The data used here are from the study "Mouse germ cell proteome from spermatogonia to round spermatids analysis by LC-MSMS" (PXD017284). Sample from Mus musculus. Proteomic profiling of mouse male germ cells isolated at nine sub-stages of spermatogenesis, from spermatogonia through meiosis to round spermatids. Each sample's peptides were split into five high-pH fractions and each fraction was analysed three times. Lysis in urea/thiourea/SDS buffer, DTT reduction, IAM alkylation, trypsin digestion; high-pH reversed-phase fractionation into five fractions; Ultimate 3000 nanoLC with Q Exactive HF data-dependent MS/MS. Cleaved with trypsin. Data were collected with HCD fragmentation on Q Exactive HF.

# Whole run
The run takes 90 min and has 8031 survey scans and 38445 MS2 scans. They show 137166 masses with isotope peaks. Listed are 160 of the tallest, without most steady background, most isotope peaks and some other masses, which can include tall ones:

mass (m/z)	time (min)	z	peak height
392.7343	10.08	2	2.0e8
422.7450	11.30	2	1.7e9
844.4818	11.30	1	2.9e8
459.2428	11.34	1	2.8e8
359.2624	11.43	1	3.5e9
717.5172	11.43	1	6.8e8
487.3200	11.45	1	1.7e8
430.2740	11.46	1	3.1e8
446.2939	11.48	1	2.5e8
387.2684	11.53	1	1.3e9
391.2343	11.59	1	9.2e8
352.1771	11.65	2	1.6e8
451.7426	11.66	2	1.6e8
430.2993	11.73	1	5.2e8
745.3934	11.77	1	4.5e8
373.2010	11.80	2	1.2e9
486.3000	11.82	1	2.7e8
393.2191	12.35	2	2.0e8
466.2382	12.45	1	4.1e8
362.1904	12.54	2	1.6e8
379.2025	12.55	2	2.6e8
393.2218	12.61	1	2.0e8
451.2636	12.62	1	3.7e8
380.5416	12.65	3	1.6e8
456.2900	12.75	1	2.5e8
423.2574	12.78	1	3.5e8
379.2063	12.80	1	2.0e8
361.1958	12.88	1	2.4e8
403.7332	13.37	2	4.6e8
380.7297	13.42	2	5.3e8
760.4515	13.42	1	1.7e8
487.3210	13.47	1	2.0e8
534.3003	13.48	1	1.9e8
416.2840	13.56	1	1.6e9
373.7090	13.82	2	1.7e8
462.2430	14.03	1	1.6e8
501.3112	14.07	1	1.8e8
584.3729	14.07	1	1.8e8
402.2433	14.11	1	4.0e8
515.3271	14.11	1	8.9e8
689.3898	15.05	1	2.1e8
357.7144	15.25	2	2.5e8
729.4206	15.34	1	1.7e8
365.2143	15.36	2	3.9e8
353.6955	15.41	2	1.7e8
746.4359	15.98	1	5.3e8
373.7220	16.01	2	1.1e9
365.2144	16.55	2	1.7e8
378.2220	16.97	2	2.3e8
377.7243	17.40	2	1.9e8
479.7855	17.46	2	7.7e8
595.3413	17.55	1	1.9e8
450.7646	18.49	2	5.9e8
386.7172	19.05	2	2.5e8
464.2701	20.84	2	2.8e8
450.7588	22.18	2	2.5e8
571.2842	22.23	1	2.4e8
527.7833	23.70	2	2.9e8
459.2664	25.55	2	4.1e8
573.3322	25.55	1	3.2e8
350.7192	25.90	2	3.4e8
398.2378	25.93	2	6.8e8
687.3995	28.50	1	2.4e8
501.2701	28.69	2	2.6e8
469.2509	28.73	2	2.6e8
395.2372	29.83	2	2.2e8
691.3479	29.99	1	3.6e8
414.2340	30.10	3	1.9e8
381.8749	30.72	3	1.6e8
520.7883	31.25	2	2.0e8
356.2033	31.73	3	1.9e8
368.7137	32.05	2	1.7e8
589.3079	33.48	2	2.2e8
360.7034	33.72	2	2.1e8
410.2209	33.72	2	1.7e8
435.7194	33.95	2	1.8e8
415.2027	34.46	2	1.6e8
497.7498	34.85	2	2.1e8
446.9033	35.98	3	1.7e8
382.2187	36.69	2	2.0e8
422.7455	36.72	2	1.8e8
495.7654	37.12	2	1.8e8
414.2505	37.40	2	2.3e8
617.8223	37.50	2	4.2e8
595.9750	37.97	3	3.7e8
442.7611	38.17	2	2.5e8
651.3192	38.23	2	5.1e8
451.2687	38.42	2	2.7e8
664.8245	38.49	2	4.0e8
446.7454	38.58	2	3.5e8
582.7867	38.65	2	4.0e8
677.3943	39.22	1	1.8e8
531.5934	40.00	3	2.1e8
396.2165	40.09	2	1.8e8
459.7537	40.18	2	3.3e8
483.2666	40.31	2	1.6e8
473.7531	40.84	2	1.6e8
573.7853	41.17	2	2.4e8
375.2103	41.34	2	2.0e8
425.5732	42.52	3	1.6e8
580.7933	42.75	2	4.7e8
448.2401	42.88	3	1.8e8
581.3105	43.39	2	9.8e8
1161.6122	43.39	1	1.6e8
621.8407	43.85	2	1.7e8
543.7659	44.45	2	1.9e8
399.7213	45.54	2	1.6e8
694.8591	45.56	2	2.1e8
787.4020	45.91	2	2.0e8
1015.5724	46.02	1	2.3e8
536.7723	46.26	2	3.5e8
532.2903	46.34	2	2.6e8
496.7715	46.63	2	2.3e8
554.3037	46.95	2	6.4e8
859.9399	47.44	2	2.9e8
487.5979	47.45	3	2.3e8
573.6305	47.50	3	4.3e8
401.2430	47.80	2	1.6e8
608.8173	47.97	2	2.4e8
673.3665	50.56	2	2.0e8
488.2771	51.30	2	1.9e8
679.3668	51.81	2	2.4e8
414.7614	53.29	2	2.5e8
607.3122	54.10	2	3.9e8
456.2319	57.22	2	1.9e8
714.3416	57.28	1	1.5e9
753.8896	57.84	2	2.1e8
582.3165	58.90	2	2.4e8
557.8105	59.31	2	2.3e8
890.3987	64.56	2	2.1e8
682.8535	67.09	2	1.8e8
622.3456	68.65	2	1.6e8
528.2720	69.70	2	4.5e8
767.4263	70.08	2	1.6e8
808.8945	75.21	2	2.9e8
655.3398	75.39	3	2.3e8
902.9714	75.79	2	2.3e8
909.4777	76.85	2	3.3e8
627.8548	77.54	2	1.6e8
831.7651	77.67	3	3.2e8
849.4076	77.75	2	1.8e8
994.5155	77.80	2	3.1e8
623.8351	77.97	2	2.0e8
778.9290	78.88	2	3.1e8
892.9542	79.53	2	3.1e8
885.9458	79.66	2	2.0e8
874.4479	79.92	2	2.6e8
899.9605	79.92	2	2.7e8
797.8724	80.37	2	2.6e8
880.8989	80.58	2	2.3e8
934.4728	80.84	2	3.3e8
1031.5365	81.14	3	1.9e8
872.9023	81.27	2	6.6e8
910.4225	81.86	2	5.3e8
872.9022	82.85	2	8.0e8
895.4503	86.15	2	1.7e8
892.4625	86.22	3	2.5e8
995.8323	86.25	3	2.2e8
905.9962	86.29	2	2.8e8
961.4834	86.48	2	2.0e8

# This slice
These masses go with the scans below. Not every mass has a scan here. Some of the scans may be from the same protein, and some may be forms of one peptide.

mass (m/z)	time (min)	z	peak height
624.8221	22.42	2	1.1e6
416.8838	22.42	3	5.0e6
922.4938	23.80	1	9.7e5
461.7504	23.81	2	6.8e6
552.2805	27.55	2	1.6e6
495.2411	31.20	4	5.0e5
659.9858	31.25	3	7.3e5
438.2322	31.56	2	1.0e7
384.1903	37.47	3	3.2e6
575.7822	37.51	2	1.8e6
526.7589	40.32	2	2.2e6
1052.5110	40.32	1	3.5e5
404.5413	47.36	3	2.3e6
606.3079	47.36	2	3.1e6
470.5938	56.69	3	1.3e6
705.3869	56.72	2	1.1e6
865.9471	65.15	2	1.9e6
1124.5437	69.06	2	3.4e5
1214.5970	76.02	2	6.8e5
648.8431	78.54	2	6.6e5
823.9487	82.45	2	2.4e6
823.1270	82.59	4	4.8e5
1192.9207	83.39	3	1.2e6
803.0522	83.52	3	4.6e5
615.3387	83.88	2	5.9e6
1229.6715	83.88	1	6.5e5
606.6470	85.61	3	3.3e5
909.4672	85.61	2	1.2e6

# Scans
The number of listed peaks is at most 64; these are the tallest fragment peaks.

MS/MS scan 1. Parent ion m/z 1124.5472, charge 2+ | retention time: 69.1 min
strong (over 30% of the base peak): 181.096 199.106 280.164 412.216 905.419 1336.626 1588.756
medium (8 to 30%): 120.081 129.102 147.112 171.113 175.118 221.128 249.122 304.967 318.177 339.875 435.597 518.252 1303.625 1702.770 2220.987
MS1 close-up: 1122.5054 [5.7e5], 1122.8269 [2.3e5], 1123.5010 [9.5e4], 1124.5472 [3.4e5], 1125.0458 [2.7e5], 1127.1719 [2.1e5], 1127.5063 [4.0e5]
Candidate: TFPTVNPSTGEVIC[Carbamidomethyl]QVAEGNK [good]
Source protein: Aldehyde dehydrogenase, mitochondrial (Aldh2, P47738)
Peak assignments:
  1588.76 y15
  412.22 internal PTVN
  905.42 y8
  129.10 y1-H2O
  221.13 a2
  518.25 y5
  1303.63 y12
  249.12 b2
  318.18 y3
  147.11 y1
  120.08 imm. F

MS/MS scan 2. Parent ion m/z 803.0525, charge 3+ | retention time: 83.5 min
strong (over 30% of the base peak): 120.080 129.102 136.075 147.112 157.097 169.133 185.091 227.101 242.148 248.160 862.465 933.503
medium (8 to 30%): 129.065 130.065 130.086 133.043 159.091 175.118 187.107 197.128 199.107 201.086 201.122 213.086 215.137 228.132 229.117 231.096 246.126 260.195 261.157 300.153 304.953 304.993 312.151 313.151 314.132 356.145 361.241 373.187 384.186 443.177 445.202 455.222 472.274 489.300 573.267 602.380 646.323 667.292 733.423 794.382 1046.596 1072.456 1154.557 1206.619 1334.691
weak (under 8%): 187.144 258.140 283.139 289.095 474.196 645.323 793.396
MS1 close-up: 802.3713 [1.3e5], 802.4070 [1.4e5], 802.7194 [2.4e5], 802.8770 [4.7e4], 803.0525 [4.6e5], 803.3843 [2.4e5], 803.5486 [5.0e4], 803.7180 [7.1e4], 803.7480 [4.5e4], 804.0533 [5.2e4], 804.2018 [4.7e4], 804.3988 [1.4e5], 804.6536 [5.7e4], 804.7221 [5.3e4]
Candidate: SPEEDGKDTLQC[Carbamidomethyl]IAEMLQITK with an M+1 precursor [firm]
Source protein: Phosphatidylinositide phosphatase SAC2 (Inpp5f, Q8CDA1)
Peak assignments:
  933.50 y8
  185.09 b2
  157.10 a2
  147.11 y1
  129.10 y1-H2O
  248.16 y2
  227.10 internal PE
  242.15 internal LQ
  862.47 y7
  314.13 b3
  361.24 y3
  489.30 y4
  130.09 y1-NH3
  1206.62 y10
  602.38 y5
  1046.60 y9
  199.11 internal PE-CO
  133.04 imm. C(cam)
  733.42 y6
  197.13 internal TL-H2O
  201.09 internal AE
  1334.69 y11
  373.19 internal MLQ
  215.14 internal TL
  472.27 y4-NH3
  356.15 internal PEE
  443.18 b4
  474.20 internal C[Carbamidomethyl]IAE
  289.10 internal QC[Carbamidomethyl]
  187.14 internal TL-CO

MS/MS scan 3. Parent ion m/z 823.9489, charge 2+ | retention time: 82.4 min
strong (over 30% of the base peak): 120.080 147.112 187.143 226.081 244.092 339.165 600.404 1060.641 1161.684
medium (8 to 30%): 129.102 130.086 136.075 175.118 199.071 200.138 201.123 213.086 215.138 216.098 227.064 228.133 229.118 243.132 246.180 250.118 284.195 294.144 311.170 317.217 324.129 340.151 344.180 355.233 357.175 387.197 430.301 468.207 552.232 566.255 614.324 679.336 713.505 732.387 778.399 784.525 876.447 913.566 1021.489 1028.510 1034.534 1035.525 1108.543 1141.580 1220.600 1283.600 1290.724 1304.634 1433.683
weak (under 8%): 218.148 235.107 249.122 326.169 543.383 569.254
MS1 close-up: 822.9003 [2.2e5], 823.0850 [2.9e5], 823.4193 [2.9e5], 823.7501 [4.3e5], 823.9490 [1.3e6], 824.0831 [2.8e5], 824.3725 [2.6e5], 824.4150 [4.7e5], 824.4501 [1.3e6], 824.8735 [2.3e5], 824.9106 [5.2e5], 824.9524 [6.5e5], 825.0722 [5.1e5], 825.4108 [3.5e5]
Candidate: ENLETFEAIGLLAVK [firm]
Source protein: Pseudouridylate synthase PUS7L (Pus7l, Q8CE46)
Peak assignments:
  244.09 b2
  120.08 imm. F
  226.08 b2-H2O
  1161.68 y11
  600.40 y6
  1060.64 y10
  147.11 y1
  339.17 b3-H2O
  357.18 b3
  913.57 y9
  215.14 internal LE-CO
  784.53 y8
  243.13 internal LE
  129.10 y1-H2O
  430.30 y4
  130.09 y1-NH3
  1290.72 y12
  344.18 internal LET
  317.22 y3
  355.23 internal AIGL
  246.18 y2
  216.10 a2
  228.13 internal NL
  200.14 internal NL-CO
  227.06 b2-NH3
  340.15 b3-NH3
  468.21 b4-H2O
  284.20 internal IGL
  569.25 b5-H2O
  326.17 internal LET-H2O
  543.38 y5
  249.12 internal TF

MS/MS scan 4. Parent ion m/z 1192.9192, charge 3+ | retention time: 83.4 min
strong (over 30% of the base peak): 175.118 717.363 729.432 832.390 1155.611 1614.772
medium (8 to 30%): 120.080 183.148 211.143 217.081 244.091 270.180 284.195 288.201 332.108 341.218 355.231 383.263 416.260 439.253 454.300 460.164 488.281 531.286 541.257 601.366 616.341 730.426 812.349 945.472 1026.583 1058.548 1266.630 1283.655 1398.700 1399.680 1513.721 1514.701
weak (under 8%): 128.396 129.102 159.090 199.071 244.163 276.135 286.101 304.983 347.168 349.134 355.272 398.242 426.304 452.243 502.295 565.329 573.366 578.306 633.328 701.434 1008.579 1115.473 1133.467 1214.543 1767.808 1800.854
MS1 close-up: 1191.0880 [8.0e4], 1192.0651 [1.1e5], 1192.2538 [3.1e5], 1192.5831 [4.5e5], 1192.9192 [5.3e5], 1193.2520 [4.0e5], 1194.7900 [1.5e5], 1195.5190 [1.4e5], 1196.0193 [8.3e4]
Candidate: VGIIAFQPTVGADTSTSESVTDDQPLIDWDQIR with an M+2 precursor [firm]
Source protein: RNA helicase (Ddx43, D3Z6P9)
Peak assignments:
  1155.61 y9
  832.39 y6
  717.36 y5
  175.12 y1
  729.43 b7
  1614.77 y13
  416.26 y3
  945.47 y7
  270.18 b3
  211.14 internal PL
  531.29 y4
  1398.70 y11
  288.20 y2
  601.37 b6
  1513.72 y12
  217.08 internal DT
  183.15 internal PL-CO
  120.08 imm. F
  1266.63 y10-NH3
  355.23 internal GIIA
  454.30 b5
  332.11 internal TDD
  1026.58 b10
  244.09 internal DQ
  383.26 b4
  439.25 internal PLID
  1283.66 y10
  460.16 internal TDDQ
  1058.55 y8
  284.20 internal GII
  541.26 internal PTVGAD
  276.14 internal FQ
  1800.85 y15
  578.31 y9 2+
  426.30 a5
  1008.58 b10-H2O
  129.10 a2
  347.17 internal AFQ
  199.07 internal DT-H2O
  633.33 y10-H2O 2+
  159.09 imm. W
  701.43 a7

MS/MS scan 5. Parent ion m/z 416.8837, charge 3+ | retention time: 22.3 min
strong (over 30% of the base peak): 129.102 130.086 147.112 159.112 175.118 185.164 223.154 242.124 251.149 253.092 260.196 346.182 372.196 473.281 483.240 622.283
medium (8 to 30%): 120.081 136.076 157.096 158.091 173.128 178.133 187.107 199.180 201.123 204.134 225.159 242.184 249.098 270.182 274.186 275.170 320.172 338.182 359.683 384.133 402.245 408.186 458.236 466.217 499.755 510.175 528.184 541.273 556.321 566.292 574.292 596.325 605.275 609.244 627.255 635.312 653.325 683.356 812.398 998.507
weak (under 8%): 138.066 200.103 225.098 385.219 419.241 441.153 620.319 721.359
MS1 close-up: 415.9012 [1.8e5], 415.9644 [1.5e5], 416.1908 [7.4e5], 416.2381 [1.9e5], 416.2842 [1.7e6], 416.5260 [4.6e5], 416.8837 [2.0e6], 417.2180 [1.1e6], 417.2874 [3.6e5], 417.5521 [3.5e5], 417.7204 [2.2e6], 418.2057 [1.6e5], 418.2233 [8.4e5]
Candidate: HISVESLHGNR [firm]
Source protein: RNA helicase (Ddx43, D3Z6P9)
Peak assignments:
  223.15 a2
  483.24 y4
  346.18 y3
  175.12 y1
  251.15 b2
  242.12 y4 2+
  812.40 y7
  683.36 y6
  158.09 y1-NH3
  596.33 y5
  566.29 b5
  635.31 b6-H2O
  653.33 b6
  338.18 b3
  499.76 y9 2+
  998.51 y9
  466.22 y4-NH3
  320.17 b3-H2O
  419.24 b4-H2O

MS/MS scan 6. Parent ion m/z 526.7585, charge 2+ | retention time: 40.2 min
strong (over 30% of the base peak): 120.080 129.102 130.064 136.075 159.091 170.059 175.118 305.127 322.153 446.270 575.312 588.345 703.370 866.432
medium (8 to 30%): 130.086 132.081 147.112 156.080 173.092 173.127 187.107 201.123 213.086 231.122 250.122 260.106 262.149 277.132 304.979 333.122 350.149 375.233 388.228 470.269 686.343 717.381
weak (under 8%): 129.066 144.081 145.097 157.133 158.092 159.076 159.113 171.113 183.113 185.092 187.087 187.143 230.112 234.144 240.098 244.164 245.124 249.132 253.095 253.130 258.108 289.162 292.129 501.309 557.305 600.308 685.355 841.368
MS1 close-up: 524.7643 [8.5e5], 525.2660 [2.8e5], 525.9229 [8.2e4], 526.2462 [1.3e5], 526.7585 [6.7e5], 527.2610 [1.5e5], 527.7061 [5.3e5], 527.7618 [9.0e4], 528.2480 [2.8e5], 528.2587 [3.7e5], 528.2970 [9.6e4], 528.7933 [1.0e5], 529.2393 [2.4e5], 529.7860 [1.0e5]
Candidate: WYQEALSR [firm]
Source protein: Pseudouridylate synthase PUS7L (Pus7l, Q8CE46)
Peak assignments:
  159.09 imm. W
  703.37 y6
  175.12 y1
  866.43 y7
  322.15 a2
  136.08 imm. Y
  575.31 y5
  446.27 y4
  686.34 y6-NH3
  262.15 y2
  375.23 y3
  350.15 b2
  201.12 internal LS
  173.13 internal LS-CO
  245.12 y2-NH3
  685.36 y6-H2O
  230.11 internal QE-CO
  292.13 internal YQ
  557.31 y5-H2O
  183.11 internal LS-H2O
  258.11 internal QE
  240.10 internal QE-H2O
  158.09 y1-NH3

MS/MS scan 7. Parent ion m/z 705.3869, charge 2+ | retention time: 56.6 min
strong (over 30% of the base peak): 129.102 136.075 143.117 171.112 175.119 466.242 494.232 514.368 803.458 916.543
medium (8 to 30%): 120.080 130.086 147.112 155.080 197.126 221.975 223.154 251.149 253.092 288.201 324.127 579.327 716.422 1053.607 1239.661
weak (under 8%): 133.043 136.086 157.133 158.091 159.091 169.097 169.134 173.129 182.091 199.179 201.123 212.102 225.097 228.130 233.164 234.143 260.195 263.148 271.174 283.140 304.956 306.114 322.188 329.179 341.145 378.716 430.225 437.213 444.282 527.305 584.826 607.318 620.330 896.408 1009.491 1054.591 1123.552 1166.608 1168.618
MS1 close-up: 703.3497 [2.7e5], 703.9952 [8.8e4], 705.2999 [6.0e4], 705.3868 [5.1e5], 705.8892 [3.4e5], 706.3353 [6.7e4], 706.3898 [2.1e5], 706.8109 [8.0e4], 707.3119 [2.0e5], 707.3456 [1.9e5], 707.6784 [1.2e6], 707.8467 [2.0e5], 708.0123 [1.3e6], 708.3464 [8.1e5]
Candidate: AVADHLSSDLILR [firm]
Source protein: RNA helicase (Ddx43, D3Z6P9)
Peak assignments:
  803.46 y7
  916.54 y8
  143.12 a2
  175.12 y1
  171.11 b2
  514.37 y4
  494.23 b5
  466.24 a5
  223.15 internal HL-CO
  1053.61 y9
  251.15 internal HL
  324.13 internal ADH
  253.09 internal DH
  288.20 y2
  1239.66 y11
  716.42 y6
  527.31 y9 2+
  173.13 internal LS-CO
  607.32 b6
  225.10 internal DH-CO
  584.83 y10 2+
  201.12 internal LS
  158.09 y1-NH3
  437.21 internal ADHL
  271.17 y2-NH3
  1168.62 y10
  620.33 y11 2+
  1009.49 b10
  896.41 b9

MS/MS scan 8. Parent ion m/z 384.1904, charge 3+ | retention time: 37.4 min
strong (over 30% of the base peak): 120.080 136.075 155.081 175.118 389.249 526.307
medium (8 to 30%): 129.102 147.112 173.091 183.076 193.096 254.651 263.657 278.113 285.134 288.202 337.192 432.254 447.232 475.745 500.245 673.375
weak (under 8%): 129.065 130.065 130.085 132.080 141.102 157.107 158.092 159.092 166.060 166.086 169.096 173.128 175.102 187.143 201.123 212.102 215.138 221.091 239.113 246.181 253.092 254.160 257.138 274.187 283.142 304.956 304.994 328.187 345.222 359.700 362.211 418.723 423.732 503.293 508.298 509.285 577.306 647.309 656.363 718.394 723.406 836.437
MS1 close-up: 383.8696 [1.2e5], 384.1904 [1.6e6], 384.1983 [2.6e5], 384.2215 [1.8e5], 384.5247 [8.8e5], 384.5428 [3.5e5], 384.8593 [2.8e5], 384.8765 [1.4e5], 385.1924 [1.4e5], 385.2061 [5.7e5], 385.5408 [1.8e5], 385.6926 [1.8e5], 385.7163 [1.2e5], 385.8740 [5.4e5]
Candidate: EAGGYFHTLR [firm]
Source protein: Phosphatidylinositide phosphatase SAC2 (Inpp5f, Q8CDA1)
Peak assignments:
  136.08 imm. Y
  120.08 imm. F
  526.31 y4
  389.25 y3
  175.12 y1
  183.08 b2-H2O
  673.38 y5
  263.66 y4 2+
  337.19 y5 2+
  278.11 internal GGY
  193.10 internal GY-CO
  285.13 internal FH
  475.75 y8 2+
  288.20 y2
  447.23 y7 2+
  254.65 y4-H2O 2+
  173.09 a2
  158.09 y1-NH3
  508.30 y4-H2O
  328.19 y5-H2O 2+
  509.29 y4-NH3
  418.72 y6 2+
  239.11 internal HT
  257.14 internal FH-CO
  187.14 internal TL-CO
  215.14 internal TL
  157.11 y1-H2O
  836.44 y6
  129.07 internal AG
  221.09 internal GY

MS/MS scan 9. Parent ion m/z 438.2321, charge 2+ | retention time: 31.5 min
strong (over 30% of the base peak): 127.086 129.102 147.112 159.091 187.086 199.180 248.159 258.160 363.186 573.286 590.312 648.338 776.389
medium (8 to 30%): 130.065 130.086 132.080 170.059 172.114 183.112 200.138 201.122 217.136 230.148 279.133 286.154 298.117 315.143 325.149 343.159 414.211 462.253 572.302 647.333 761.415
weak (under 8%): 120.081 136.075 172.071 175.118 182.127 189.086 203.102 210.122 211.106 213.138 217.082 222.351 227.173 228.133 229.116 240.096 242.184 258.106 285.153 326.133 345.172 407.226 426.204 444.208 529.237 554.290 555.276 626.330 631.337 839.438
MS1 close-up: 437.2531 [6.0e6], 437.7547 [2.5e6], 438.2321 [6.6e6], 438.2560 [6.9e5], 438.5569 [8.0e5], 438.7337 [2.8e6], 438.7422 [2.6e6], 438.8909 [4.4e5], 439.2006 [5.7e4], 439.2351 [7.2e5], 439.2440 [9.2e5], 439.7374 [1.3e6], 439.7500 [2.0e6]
Candidate: VWQVDTK [firm]
Source protein: Angio-associated migratory cell protein (Aamp, J3QN89)
Peak assignments:
  248.16 y2
  129.10 y1-H2O
  159.09 imm. W
  573.29 y5-NH3
  258.16 a2
  363.19 y3
  590.31 y5
  776.39 y6
  147.11 y1
  462.25 y4
  572.30 y5-H2O
  315.14 internal WQ
  286.15 b2
  130.09 y1-NH3
  230.15 y2-H2O
  200.14 internal QV-CO
  343.16 internal QVD
  414.21 b3
  228.13 internal QV
  444.21 internal QVDT
  345.17 y3-H2O
  189.09 internal DT-CO
  217.08 internal DT
  529.24 internal WQVD

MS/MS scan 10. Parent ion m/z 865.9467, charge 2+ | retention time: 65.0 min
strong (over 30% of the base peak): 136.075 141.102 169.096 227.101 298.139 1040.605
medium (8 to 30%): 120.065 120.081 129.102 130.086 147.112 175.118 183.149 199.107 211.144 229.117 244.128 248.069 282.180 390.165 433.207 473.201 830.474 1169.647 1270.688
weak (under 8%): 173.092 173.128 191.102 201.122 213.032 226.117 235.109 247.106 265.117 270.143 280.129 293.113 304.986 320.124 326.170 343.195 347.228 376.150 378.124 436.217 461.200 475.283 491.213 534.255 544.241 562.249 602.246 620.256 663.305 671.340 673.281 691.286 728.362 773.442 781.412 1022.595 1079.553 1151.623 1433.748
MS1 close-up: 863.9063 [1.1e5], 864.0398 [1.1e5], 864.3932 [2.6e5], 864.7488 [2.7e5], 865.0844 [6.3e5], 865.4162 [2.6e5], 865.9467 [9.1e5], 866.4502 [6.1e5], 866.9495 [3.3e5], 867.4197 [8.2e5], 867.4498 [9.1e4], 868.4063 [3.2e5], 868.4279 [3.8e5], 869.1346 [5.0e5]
Candidate: APEYTEPLGGLQQSLK [firm]
Source protein: Breast cancer metastasis-suppressor 1 homolog (Brms1, Q99N20)
Peak assignments:
  1040.61 y10
  298.14 b3
  227.10 internal PE
  169.10 b2
  136.08 imm. Y
  141.10 a2
  129.10 y1-H2O
  147.11 y1
  390.17 internal PEY
  1270.69 y12
  830.47 y8
  1169.65 y11
  183.15 internal PL-CO
  433.21 a4
  211.14 internal PL
  199.11 internal PE-CO
  130.09 y1-NH3
  773.44 y7
  201.12 internal SL
  461.20 b4
  544.24 b5-H2O
  1433.75 y13
  247.11 internal YT-H2O
  673.28 b6-H2O
  620.26 internal PEYTE
  280.13 b3-H2O
  265.12 internal YT
  475.28 y4
  691.29 b6
  1151.62 y11-H2O
  293.11 internal EY
  347.23 y3
  1022.60 y10-H2O
  491.21 internal PEYT
  173.13 internal SL-CO
  534.26 a5
  270.14 a3
  562.25 b5

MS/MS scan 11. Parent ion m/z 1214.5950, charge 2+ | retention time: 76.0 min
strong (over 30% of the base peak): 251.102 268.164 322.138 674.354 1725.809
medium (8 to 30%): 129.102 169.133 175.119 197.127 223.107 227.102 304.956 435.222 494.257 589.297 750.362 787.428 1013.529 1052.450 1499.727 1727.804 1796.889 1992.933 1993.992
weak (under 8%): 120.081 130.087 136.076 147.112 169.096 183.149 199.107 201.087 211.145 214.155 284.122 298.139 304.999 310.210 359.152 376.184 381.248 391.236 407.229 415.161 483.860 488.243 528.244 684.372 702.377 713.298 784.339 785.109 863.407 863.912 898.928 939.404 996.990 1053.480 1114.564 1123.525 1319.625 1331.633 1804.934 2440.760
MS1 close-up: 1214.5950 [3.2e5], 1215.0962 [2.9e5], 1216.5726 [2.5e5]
Candidate: SYALPVAPEPAGC[Carbamidomethyl]TPELPGEMIK with an M+1 precursor [firm]
Source protein: Ribonuclease 3 (Drosha, Q5HZJ0)
Peak assignments:
  322.14 b3
  674.35 y6
  251.10 b2
  1725.81 y16
  268.16 internal PVA
  1499.73 y14
  197.13 internal PV
  1013.53 y9
  169.13 internal PV-CO
  223.11 a2
  435.22 b4
  750.36 y14 2+
  787.43 y7
  494.26 internal PVAPE
  227.10 internal PE
  129.10 y1-H2O
  1331.63 y12
  147.11 y1
  136.08 imm. Y
  863.91 y16 2+ isotope
  1114.56 y10
  996.99 y19 2+
  684.37 b7-H2O
  298.14 internal APE
  130.09 y1-NH3
  284.12 internal PGE
  528.24 internal PGEMI
  863.41 y16 2+
  199.11 internal TP
  407.23 a4
  898.93 y17 2+
  702.38 b7
  169.10 internal AP
  183.15 internal LP-CO
  211.15 internal LP
  310.21 internal LPV
  391.24 y3
  415.16 internal PGEM
  381.25 internal ALPV

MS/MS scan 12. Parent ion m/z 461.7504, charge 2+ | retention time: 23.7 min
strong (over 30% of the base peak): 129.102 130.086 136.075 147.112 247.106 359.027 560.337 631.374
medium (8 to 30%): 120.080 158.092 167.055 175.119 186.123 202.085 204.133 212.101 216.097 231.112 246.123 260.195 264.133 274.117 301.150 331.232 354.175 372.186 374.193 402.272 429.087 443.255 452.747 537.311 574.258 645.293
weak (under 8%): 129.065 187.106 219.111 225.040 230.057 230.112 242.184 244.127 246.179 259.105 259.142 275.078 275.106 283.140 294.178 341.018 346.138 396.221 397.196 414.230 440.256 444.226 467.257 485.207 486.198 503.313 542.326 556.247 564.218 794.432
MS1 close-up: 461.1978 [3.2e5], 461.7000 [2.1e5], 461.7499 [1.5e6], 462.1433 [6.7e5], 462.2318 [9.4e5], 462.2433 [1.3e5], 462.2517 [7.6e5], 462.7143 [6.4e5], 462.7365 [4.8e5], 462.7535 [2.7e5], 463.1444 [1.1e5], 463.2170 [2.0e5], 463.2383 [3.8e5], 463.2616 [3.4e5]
Candidate: QYAGTAALK [firm]
Source protein: Phosphatidylinositide phosphatase SAC2 (Inpp5f, Q8CDA1)
Peak assignments:
  129.10 y1-H2O
  147.11 y1
  136.08 imm. Y
  130.09 y1-NH3
  631.37 y7
  560.34 y6
  645.29 b7-H2O
  260.20 y2
  574.26 b6-H2O
  264.13 a2
  301.15 internal AGTA
  331.23 y3
  402.27 y4
  452.75 precursor-H2O 2+
  212.10 internal AGT-H2O
  274.12 b2-H2O
  503.31 y5
  346.14 b3-NH3
  542.33 y6-H2O
  230.11 internal AGT
  244.13 internal TAA
  794.43 y8
  242.18 y2-H2O

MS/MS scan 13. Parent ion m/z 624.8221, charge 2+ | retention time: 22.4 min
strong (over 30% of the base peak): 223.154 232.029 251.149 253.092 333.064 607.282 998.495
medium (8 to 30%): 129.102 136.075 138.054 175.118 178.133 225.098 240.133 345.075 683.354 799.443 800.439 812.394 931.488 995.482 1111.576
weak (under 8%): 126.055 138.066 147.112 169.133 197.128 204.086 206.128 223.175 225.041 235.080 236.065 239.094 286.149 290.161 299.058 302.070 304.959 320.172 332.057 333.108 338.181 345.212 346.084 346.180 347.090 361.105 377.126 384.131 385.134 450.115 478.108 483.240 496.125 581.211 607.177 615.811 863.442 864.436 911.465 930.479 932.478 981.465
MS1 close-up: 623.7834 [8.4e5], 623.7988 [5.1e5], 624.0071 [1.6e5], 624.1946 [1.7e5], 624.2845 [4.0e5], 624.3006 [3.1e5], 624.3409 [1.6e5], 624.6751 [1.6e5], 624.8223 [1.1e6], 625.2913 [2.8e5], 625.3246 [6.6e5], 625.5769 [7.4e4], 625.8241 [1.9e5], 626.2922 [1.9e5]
Same neutral mass as scan 5, in a different charge state and at about the same time. The peaks in common include scan 5's b2, b3, y1, y3, y4, y6, y7 and y9.
Candidate: HISVESLHGNR [firm]
Source protein: RNA helicase (Ddx43, D3Z6P9)
Peak assignments:
  223.15 a2
  998.50 y9
  251.15 b2
  1111.58 y10
  175.12 y1
  683.35 y6
  812.39 y7
  911.47 y8
  981.47 y9-NH3
  483.24 y4
  346.18 y3
  338.18 b3
  320.17 b3-H2O
  615.81 precursor-H2O 2+

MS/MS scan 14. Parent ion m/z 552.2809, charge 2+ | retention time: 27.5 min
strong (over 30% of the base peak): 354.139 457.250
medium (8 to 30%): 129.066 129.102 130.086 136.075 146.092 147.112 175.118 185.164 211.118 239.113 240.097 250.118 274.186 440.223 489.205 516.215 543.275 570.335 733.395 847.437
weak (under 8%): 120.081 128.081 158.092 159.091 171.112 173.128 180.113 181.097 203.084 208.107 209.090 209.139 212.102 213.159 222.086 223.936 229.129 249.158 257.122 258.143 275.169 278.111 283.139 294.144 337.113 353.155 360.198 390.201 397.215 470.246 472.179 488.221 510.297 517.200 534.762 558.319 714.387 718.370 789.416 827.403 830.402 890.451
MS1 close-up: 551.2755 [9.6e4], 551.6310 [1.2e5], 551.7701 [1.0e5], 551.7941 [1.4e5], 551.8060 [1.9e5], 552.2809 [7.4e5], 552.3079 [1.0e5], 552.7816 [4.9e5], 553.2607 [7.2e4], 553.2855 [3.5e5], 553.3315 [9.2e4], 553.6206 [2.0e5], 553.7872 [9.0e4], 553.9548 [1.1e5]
Candidate: QQNYIPGQR [firm]
Source protein: RNA helicase (Ddx43, D3Z6P9)
Peak assignments:
  457.25 y4
  354.14 b3-NH3
  175.12 y1
  847.44 y7
  136.08 imm. Y
  240.10 b2-NH3
  440.22 y4-NH3
  570.34 y5
  543.28 precursor-H2O 2+
  239.11 b2-H2O
  733.40 y6
  250.12 internal NY-CO
  516.22 b4-H2O
  517.20 b4-NH3
  353.16 b3-H2O
  158.09 y1-NH3
  283.14 internal PGQ
  257.12 b2
  360.20 y3
  229.13 y4 2+
  278.11 internal NY

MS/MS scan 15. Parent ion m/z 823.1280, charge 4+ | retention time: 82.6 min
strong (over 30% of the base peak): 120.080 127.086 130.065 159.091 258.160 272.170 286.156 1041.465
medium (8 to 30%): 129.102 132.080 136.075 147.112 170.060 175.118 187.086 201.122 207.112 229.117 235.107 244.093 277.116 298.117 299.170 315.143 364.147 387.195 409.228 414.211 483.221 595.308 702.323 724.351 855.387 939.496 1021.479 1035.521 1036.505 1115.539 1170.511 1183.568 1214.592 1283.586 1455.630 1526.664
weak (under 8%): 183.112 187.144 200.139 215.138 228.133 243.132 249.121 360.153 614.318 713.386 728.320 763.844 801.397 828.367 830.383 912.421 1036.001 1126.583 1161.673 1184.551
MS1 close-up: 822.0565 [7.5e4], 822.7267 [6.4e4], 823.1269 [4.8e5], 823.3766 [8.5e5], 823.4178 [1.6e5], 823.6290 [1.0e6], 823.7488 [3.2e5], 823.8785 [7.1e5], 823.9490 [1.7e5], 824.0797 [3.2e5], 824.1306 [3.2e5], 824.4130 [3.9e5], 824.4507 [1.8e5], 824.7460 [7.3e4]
Candidate: VWQVDTKEEVWSFEAGDLEWMEWHPR [firm]
Source protein: Angio-associated migratory cell protein (Aamp, J3QN89)
Peak assignments:
  159.09 imm. W
  272.17 y2
  120.08 imm. F
  286.16 b2
  1041.47 y7
  258.16 a2
  855.39 y6
  724.35 y5
  409.23 y3
  175.12 y1
  595.31 y4
  414.21 b3
  1170.51 y8
  207.11 internal SF-CO
  244.09 internal AGD
  1115.54 b9
  235.11 internal SF
  1455.63 y11
  315.14 internal WQ
  1283.59 y9
  201.12 internal EV-CO
  1526.66 y12
  364.15 internal SFE
  1214.59 b10
  277.12 internal FE
  229.12 internal EV
  249.12 internal FE-CO
  200.14 internal QV-CO
  215.14 internal LE-CO
  243.13 internal LE
  763.84 y12 2+
  728.32 y11 2+
  228.13 internal QV
  828.37 y13 2+

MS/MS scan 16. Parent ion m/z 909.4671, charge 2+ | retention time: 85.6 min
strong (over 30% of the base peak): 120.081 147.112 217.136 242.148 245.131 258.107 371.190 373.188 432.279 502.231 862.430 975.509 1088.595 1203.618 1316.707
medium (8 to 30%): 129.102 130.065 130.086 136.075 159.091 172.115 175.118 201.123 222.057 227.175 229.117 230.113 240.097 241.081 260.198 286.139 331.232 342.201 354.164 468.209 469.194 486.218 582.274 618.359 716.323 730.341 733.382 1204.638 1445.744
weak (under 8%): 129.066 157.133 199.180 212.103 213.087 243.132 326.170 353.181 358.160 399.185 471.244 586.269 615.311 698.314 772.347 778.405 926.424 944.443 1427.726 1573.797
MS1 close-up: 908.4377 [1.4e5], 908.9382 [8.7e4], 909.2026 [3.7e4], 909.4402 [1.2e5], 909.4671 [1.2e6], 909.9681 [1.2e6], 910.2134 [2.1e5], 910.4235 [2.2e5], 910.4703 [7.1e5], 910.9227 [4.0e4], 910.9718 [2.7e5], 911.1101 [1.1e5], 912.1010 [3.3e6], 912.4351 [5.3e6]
Candidate: MLQEIDILEDWTAIK [firm]
Source protein: Breast cancer metastasis-suppressor 1 homolog (Brms1, Q99N20)
Peak assignments:
  217.14 a2
  258.11 internal QE
  1203.62 y10
  975.51 y8
  373.19 b3
  502.23 b4
  862.43 y7
  245.13 b2
  1316.71 y11
  371.19 internal LQE
  147.11 y1
  1088.60 y9
  432.28 y4
  242.15 internal LQ
  618.36 y5
  1445.74 y12
  733.38 y6
  331.23 y3
  240.10 internal QE-H2O
  229.12 internal ID
  260.20 y2
  129.10 y1-H2O
  230.11 internal QE-CO
  159.09 imm. W
  730.34 b6
  130.09 y1-NH3
  201.12 internal ID-CO
  486.22 internal QEID
  342.20 internal IDI
  227.18 internal IL
  1573.80 y13
  778.41 y13-H2O 2+
  358.16 internal EID
  1427.73 y12-H2O
  243.13 internal EI
  353.18 internal LQE-H2O
  615.31 b5
  471.24 internal EIDI
  199.18 internal IL-CO

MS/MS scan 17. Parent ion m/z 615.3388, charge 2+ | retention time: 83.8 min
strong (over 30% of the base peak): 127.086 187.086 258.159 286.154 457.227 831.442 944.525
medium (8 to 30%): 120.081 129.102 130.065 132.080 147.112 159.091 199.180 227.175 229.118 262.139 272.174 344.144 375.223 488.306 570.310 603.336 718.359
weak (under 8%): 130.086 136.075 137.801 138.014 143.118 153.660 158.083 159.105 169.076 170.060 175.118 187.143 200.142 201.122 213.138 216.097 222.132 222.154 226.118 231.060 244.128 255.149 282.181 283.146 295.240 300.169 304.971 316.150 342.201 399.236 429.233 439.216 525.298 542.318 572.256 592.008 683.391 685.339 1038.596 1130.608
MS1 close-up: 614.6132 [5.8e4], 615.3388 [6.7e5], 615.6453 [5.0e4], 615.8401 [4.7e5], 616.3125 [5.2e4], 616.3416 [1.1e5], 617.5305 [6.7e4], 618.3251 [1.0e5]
Candidate: VWLIDDILDK [firm]
Source protein: Pseudouridylate synthase 1 homolog (Pus1, Q9WU56)
Peak assignments:
  286.15 b2
  258.16 a2
  944.53 y8
  831.44 y7
  457.23 internal LIDD
  375.22 y3
  344.14 internal IDD
  159.09 imm. W
  718.36 y6
  262.14 y2
  199.18 internal LI-CO
  488.31 y4
  147.11 y1
  272.17 internal WL-CO
  227.18 internal LI
  603.34 y5
  229.12 internal ID
  129.10 y1-H2O
  342.20 internal LID
  300.17 internal WL
  399.24 b3
  130.09 y1-NH3
  201.12 internal ID-CO
  1130.61 y9
  231.06 internal DD
  244.13 y2-H2O

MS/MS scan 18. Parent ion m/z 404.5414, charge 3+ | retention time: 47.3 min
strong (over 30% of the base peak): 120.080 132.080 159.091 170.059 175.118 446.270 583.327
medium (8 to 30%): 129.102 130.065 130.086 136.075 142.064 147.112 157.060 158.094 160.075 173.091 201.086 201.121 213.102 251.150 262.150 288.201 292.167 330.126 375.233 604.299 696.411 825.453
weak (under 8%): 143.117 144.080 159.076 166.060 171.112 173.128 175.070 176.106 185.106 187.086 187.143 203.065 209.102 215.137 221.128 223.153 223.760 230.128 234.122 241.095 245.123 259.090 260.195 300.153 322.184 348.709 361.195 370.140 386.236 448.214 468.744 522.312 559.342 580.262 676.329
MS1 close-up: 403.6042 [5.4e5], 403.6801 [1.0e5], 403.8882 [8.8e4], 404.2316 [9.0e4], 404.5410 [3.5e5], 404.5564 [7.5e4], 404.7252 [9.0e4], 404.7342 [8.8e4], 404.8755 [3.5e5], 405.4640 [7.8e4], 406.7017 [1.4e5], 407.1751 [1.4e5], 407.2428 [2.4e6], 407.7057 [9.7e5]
Candidate: WAEELHALSR [firm]
Source protein: Protein arginine N-methyltransferase 9 (Prmt9, Q3U3W5)
Peak assignments:
  159.09 imm. W
  446.27 y4
  175.12 y1
  583.33 y5
  292.17 y5 2+
  375.23 y3
  262.15 y2
  158.09 y1-NH3
  696.41 y6
  330.13 internal AEE
  825.45 y7
  245.12 y2-NH3
  468.74 y8-H2O 2+
  348.71 y6 2+
  322.18 internal LHA
  230.13 a2

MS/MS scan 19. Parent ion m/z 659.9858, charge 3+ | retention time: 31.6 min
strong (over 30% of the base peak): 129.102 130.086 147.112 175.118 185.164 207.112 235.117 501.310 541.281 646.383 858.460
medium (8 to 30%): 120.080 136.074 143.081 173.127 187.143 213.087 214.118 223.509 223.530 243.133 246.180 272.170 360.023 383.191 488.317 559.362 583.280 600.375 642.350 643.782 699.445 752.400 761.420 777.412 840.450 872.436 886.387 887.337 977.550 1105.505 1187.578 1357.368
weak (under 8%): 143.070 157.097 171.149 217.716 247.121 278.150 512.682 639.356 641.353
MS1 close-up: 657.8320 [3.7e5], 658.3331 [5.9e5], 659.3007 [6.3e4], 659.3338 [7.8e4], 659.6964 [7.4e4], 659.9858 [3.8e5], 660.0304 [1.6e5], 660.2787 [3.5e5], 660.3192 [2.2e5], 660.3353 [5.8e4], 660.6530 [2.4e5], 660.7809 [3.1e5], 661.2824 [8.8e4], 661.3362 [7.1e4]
Candidate: SFPGQHHSAGNPDSAITVR [good]
Source protein: Pseudouridylate synthase PUS7L (Pus7l, Q8CE46)
Peak assignments:
  207.11 a2
  175.12 y1
  646.38 y6
  858.46 y8
  872.44 y17 2+
  488.32 y4
  120.08 imm. F
  761.42 y7
  559.36 y5
  1187.58 y12
  840.45 y8-H2O

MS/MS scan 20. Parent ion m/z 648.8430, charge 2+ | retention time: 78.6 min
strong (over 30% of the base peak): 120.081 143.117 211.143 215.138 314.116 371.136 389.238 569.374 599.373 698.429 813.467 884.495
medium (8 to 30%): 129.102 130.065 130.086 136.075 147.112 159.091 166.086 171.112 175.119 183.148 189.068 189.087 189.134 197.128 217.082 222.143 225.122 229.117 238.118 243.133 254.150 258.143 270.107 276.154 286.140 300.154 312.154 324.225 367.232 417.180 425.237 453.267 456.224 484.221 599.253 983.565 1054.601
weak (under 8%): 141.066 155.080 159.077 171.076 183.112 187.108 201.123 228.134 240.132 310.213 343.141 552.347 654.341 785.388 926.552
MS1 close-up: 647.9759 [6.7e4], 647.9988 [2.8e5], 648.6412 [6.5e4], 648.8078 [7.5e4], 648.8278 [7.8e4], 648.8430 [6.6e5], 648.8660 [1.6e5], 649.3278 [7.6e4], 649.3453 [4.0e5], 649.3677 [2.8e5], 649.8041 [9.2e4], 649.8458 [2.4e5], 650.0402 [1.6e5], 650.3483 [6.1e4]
Candidate: [Gln->pyro-Glu]-QAMGLDVPIIEK [firm]
Source protein: Phosphatidylinositide phosphatase SAC2 (Inpp5f, Q8CDA1)
Peak assignments:
  314.12 b3
  599.37 y5
  371.14 b4
  813.47 y7
  389.24 y3
  147.11 y1
  129.10 y1-H2O
  286.14 internal GLD
  453.27 internal PIIE
  258.14 y2-H2O
  276.15 y2
  417.18 internal MGLD
  324.23 internal PII
  130.09 y1-NH3
  983.57 y9
  312.15 internal DVP
  484.22 b5
  425.24 internal LDVP
  456.22 a5
  599.25 b6
  926.55 y8
  343.14 a4
  155.08 a2
  310.21 internal VPI

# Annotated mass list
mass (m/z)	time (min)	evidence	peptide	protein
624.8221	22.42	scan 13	HISVESLHGNR	Ddx43
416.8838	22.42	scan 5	HISVESLHGNR	Ddx43
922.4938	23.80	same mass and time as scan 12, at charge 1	QYAGTAALK	Inpp5f
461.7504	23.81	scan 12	QYAGTAALK	Inpp5f
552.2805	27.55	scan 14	QQNYIPGQR	Ddx43
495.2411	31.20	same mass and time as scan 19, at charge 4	SFPGQHHSAGNPDSAITVR	Pus7l
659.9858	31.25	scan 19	SFPGQHHSAGNPDSAITVR	Pus7l
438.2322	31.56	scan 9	VWQVDTK	Aamp
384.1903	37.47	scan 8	EAGGYFHTLR	Inpp5f
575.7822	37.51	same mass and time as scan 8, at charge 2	EAGGYFHTLR	Inpp5f
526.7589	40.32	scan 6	WYQEALSR	Pus7l
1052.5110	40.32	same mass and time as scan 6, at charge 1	WYQEALSR	Pus7l
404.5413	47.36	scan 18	WAEELHALSR	Prmt9
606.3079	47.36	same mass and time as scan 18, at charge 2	WAEELHALSR	Prmt9
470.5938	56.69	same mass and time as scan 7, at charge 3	AVADHLSSDLILR	Ddx43
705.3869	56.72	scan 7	AVADHLSSDLILR	Ddx43
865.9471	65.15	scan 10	APEYTEPLGGLQQSLK	Brms1
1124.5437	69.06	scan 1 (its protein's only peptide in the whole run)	TFPTVNPSTGEVIC[Carbamidomethyl]QVAEGNK	Aldh2 (rests on one peptide)
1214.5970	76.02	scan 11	SYALPVAPEPAGC[Carbamidomethyl]TPELPGEMIK with an M+1 precursor	Drosha
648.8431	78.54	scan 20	[Gln->pyro-Glu]-QAMGLDVPIIEK	Inpp5f
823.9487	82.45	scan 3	ENLETFEAIGLLAVK	Pus7l
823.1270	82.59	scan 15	VWQVDTKEEVWSFEAGDLEWMEWHPR	Aamp
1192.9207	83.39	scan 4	VGIIAFQPTVGADTSTSESVTDDQPLIDWDQIR with an M+2 precursor	Ddx43
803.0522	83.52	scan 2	SPEEDGKDTLQC[Carbamidomethyl]IAEMLQITK with an M+1 precursor	Inpp5f
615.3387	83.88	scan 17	VWLIDDILDK	Pus1
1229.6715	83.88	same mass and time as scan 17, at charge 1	VWLIDDILDK	Pus1
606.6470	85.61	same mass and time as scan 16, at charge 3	MLQEIDILEDWTAIK	Brms1
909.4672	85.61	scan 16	MLQEIDILEDWTAIK	Brms1

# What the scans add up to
- Scans 2, 8, 12 and 20: 4 peptides of Phosphatidylinositide phosphatase SAC2 (Inpp5f, Q8CDA1). These scans cover residues 515-523, 700-709 and 714-746 of its 1132 residues.
- Scans 3, 6 and 19: 3 peptides of Pseudouridylate synthase PUS7L (Pus7l, Q8CE46). These scans cover residues 262-280, 310-324 and 612-619 of its 702 residues.
- Scans 4, 5, 7, 13 and 14: 4 peptides of RNA helicase (Ddx43, D3Z6P9). These scans cover residues 134-175 and 496-519 of its 646 residues.
- Scans 9 and 15: 2 peptides of Angio-associated migratory cell protein (Aamp, J3QN89). These scans cover residues 162-187 of its 436 residues.
- Scans 10 and 16: 2 peptides of Breast cancer metastasis-suppressor 1 homolog (Brms1, Q99N20). These scans cover residues 98-113 and 216-230 of its 246 residues.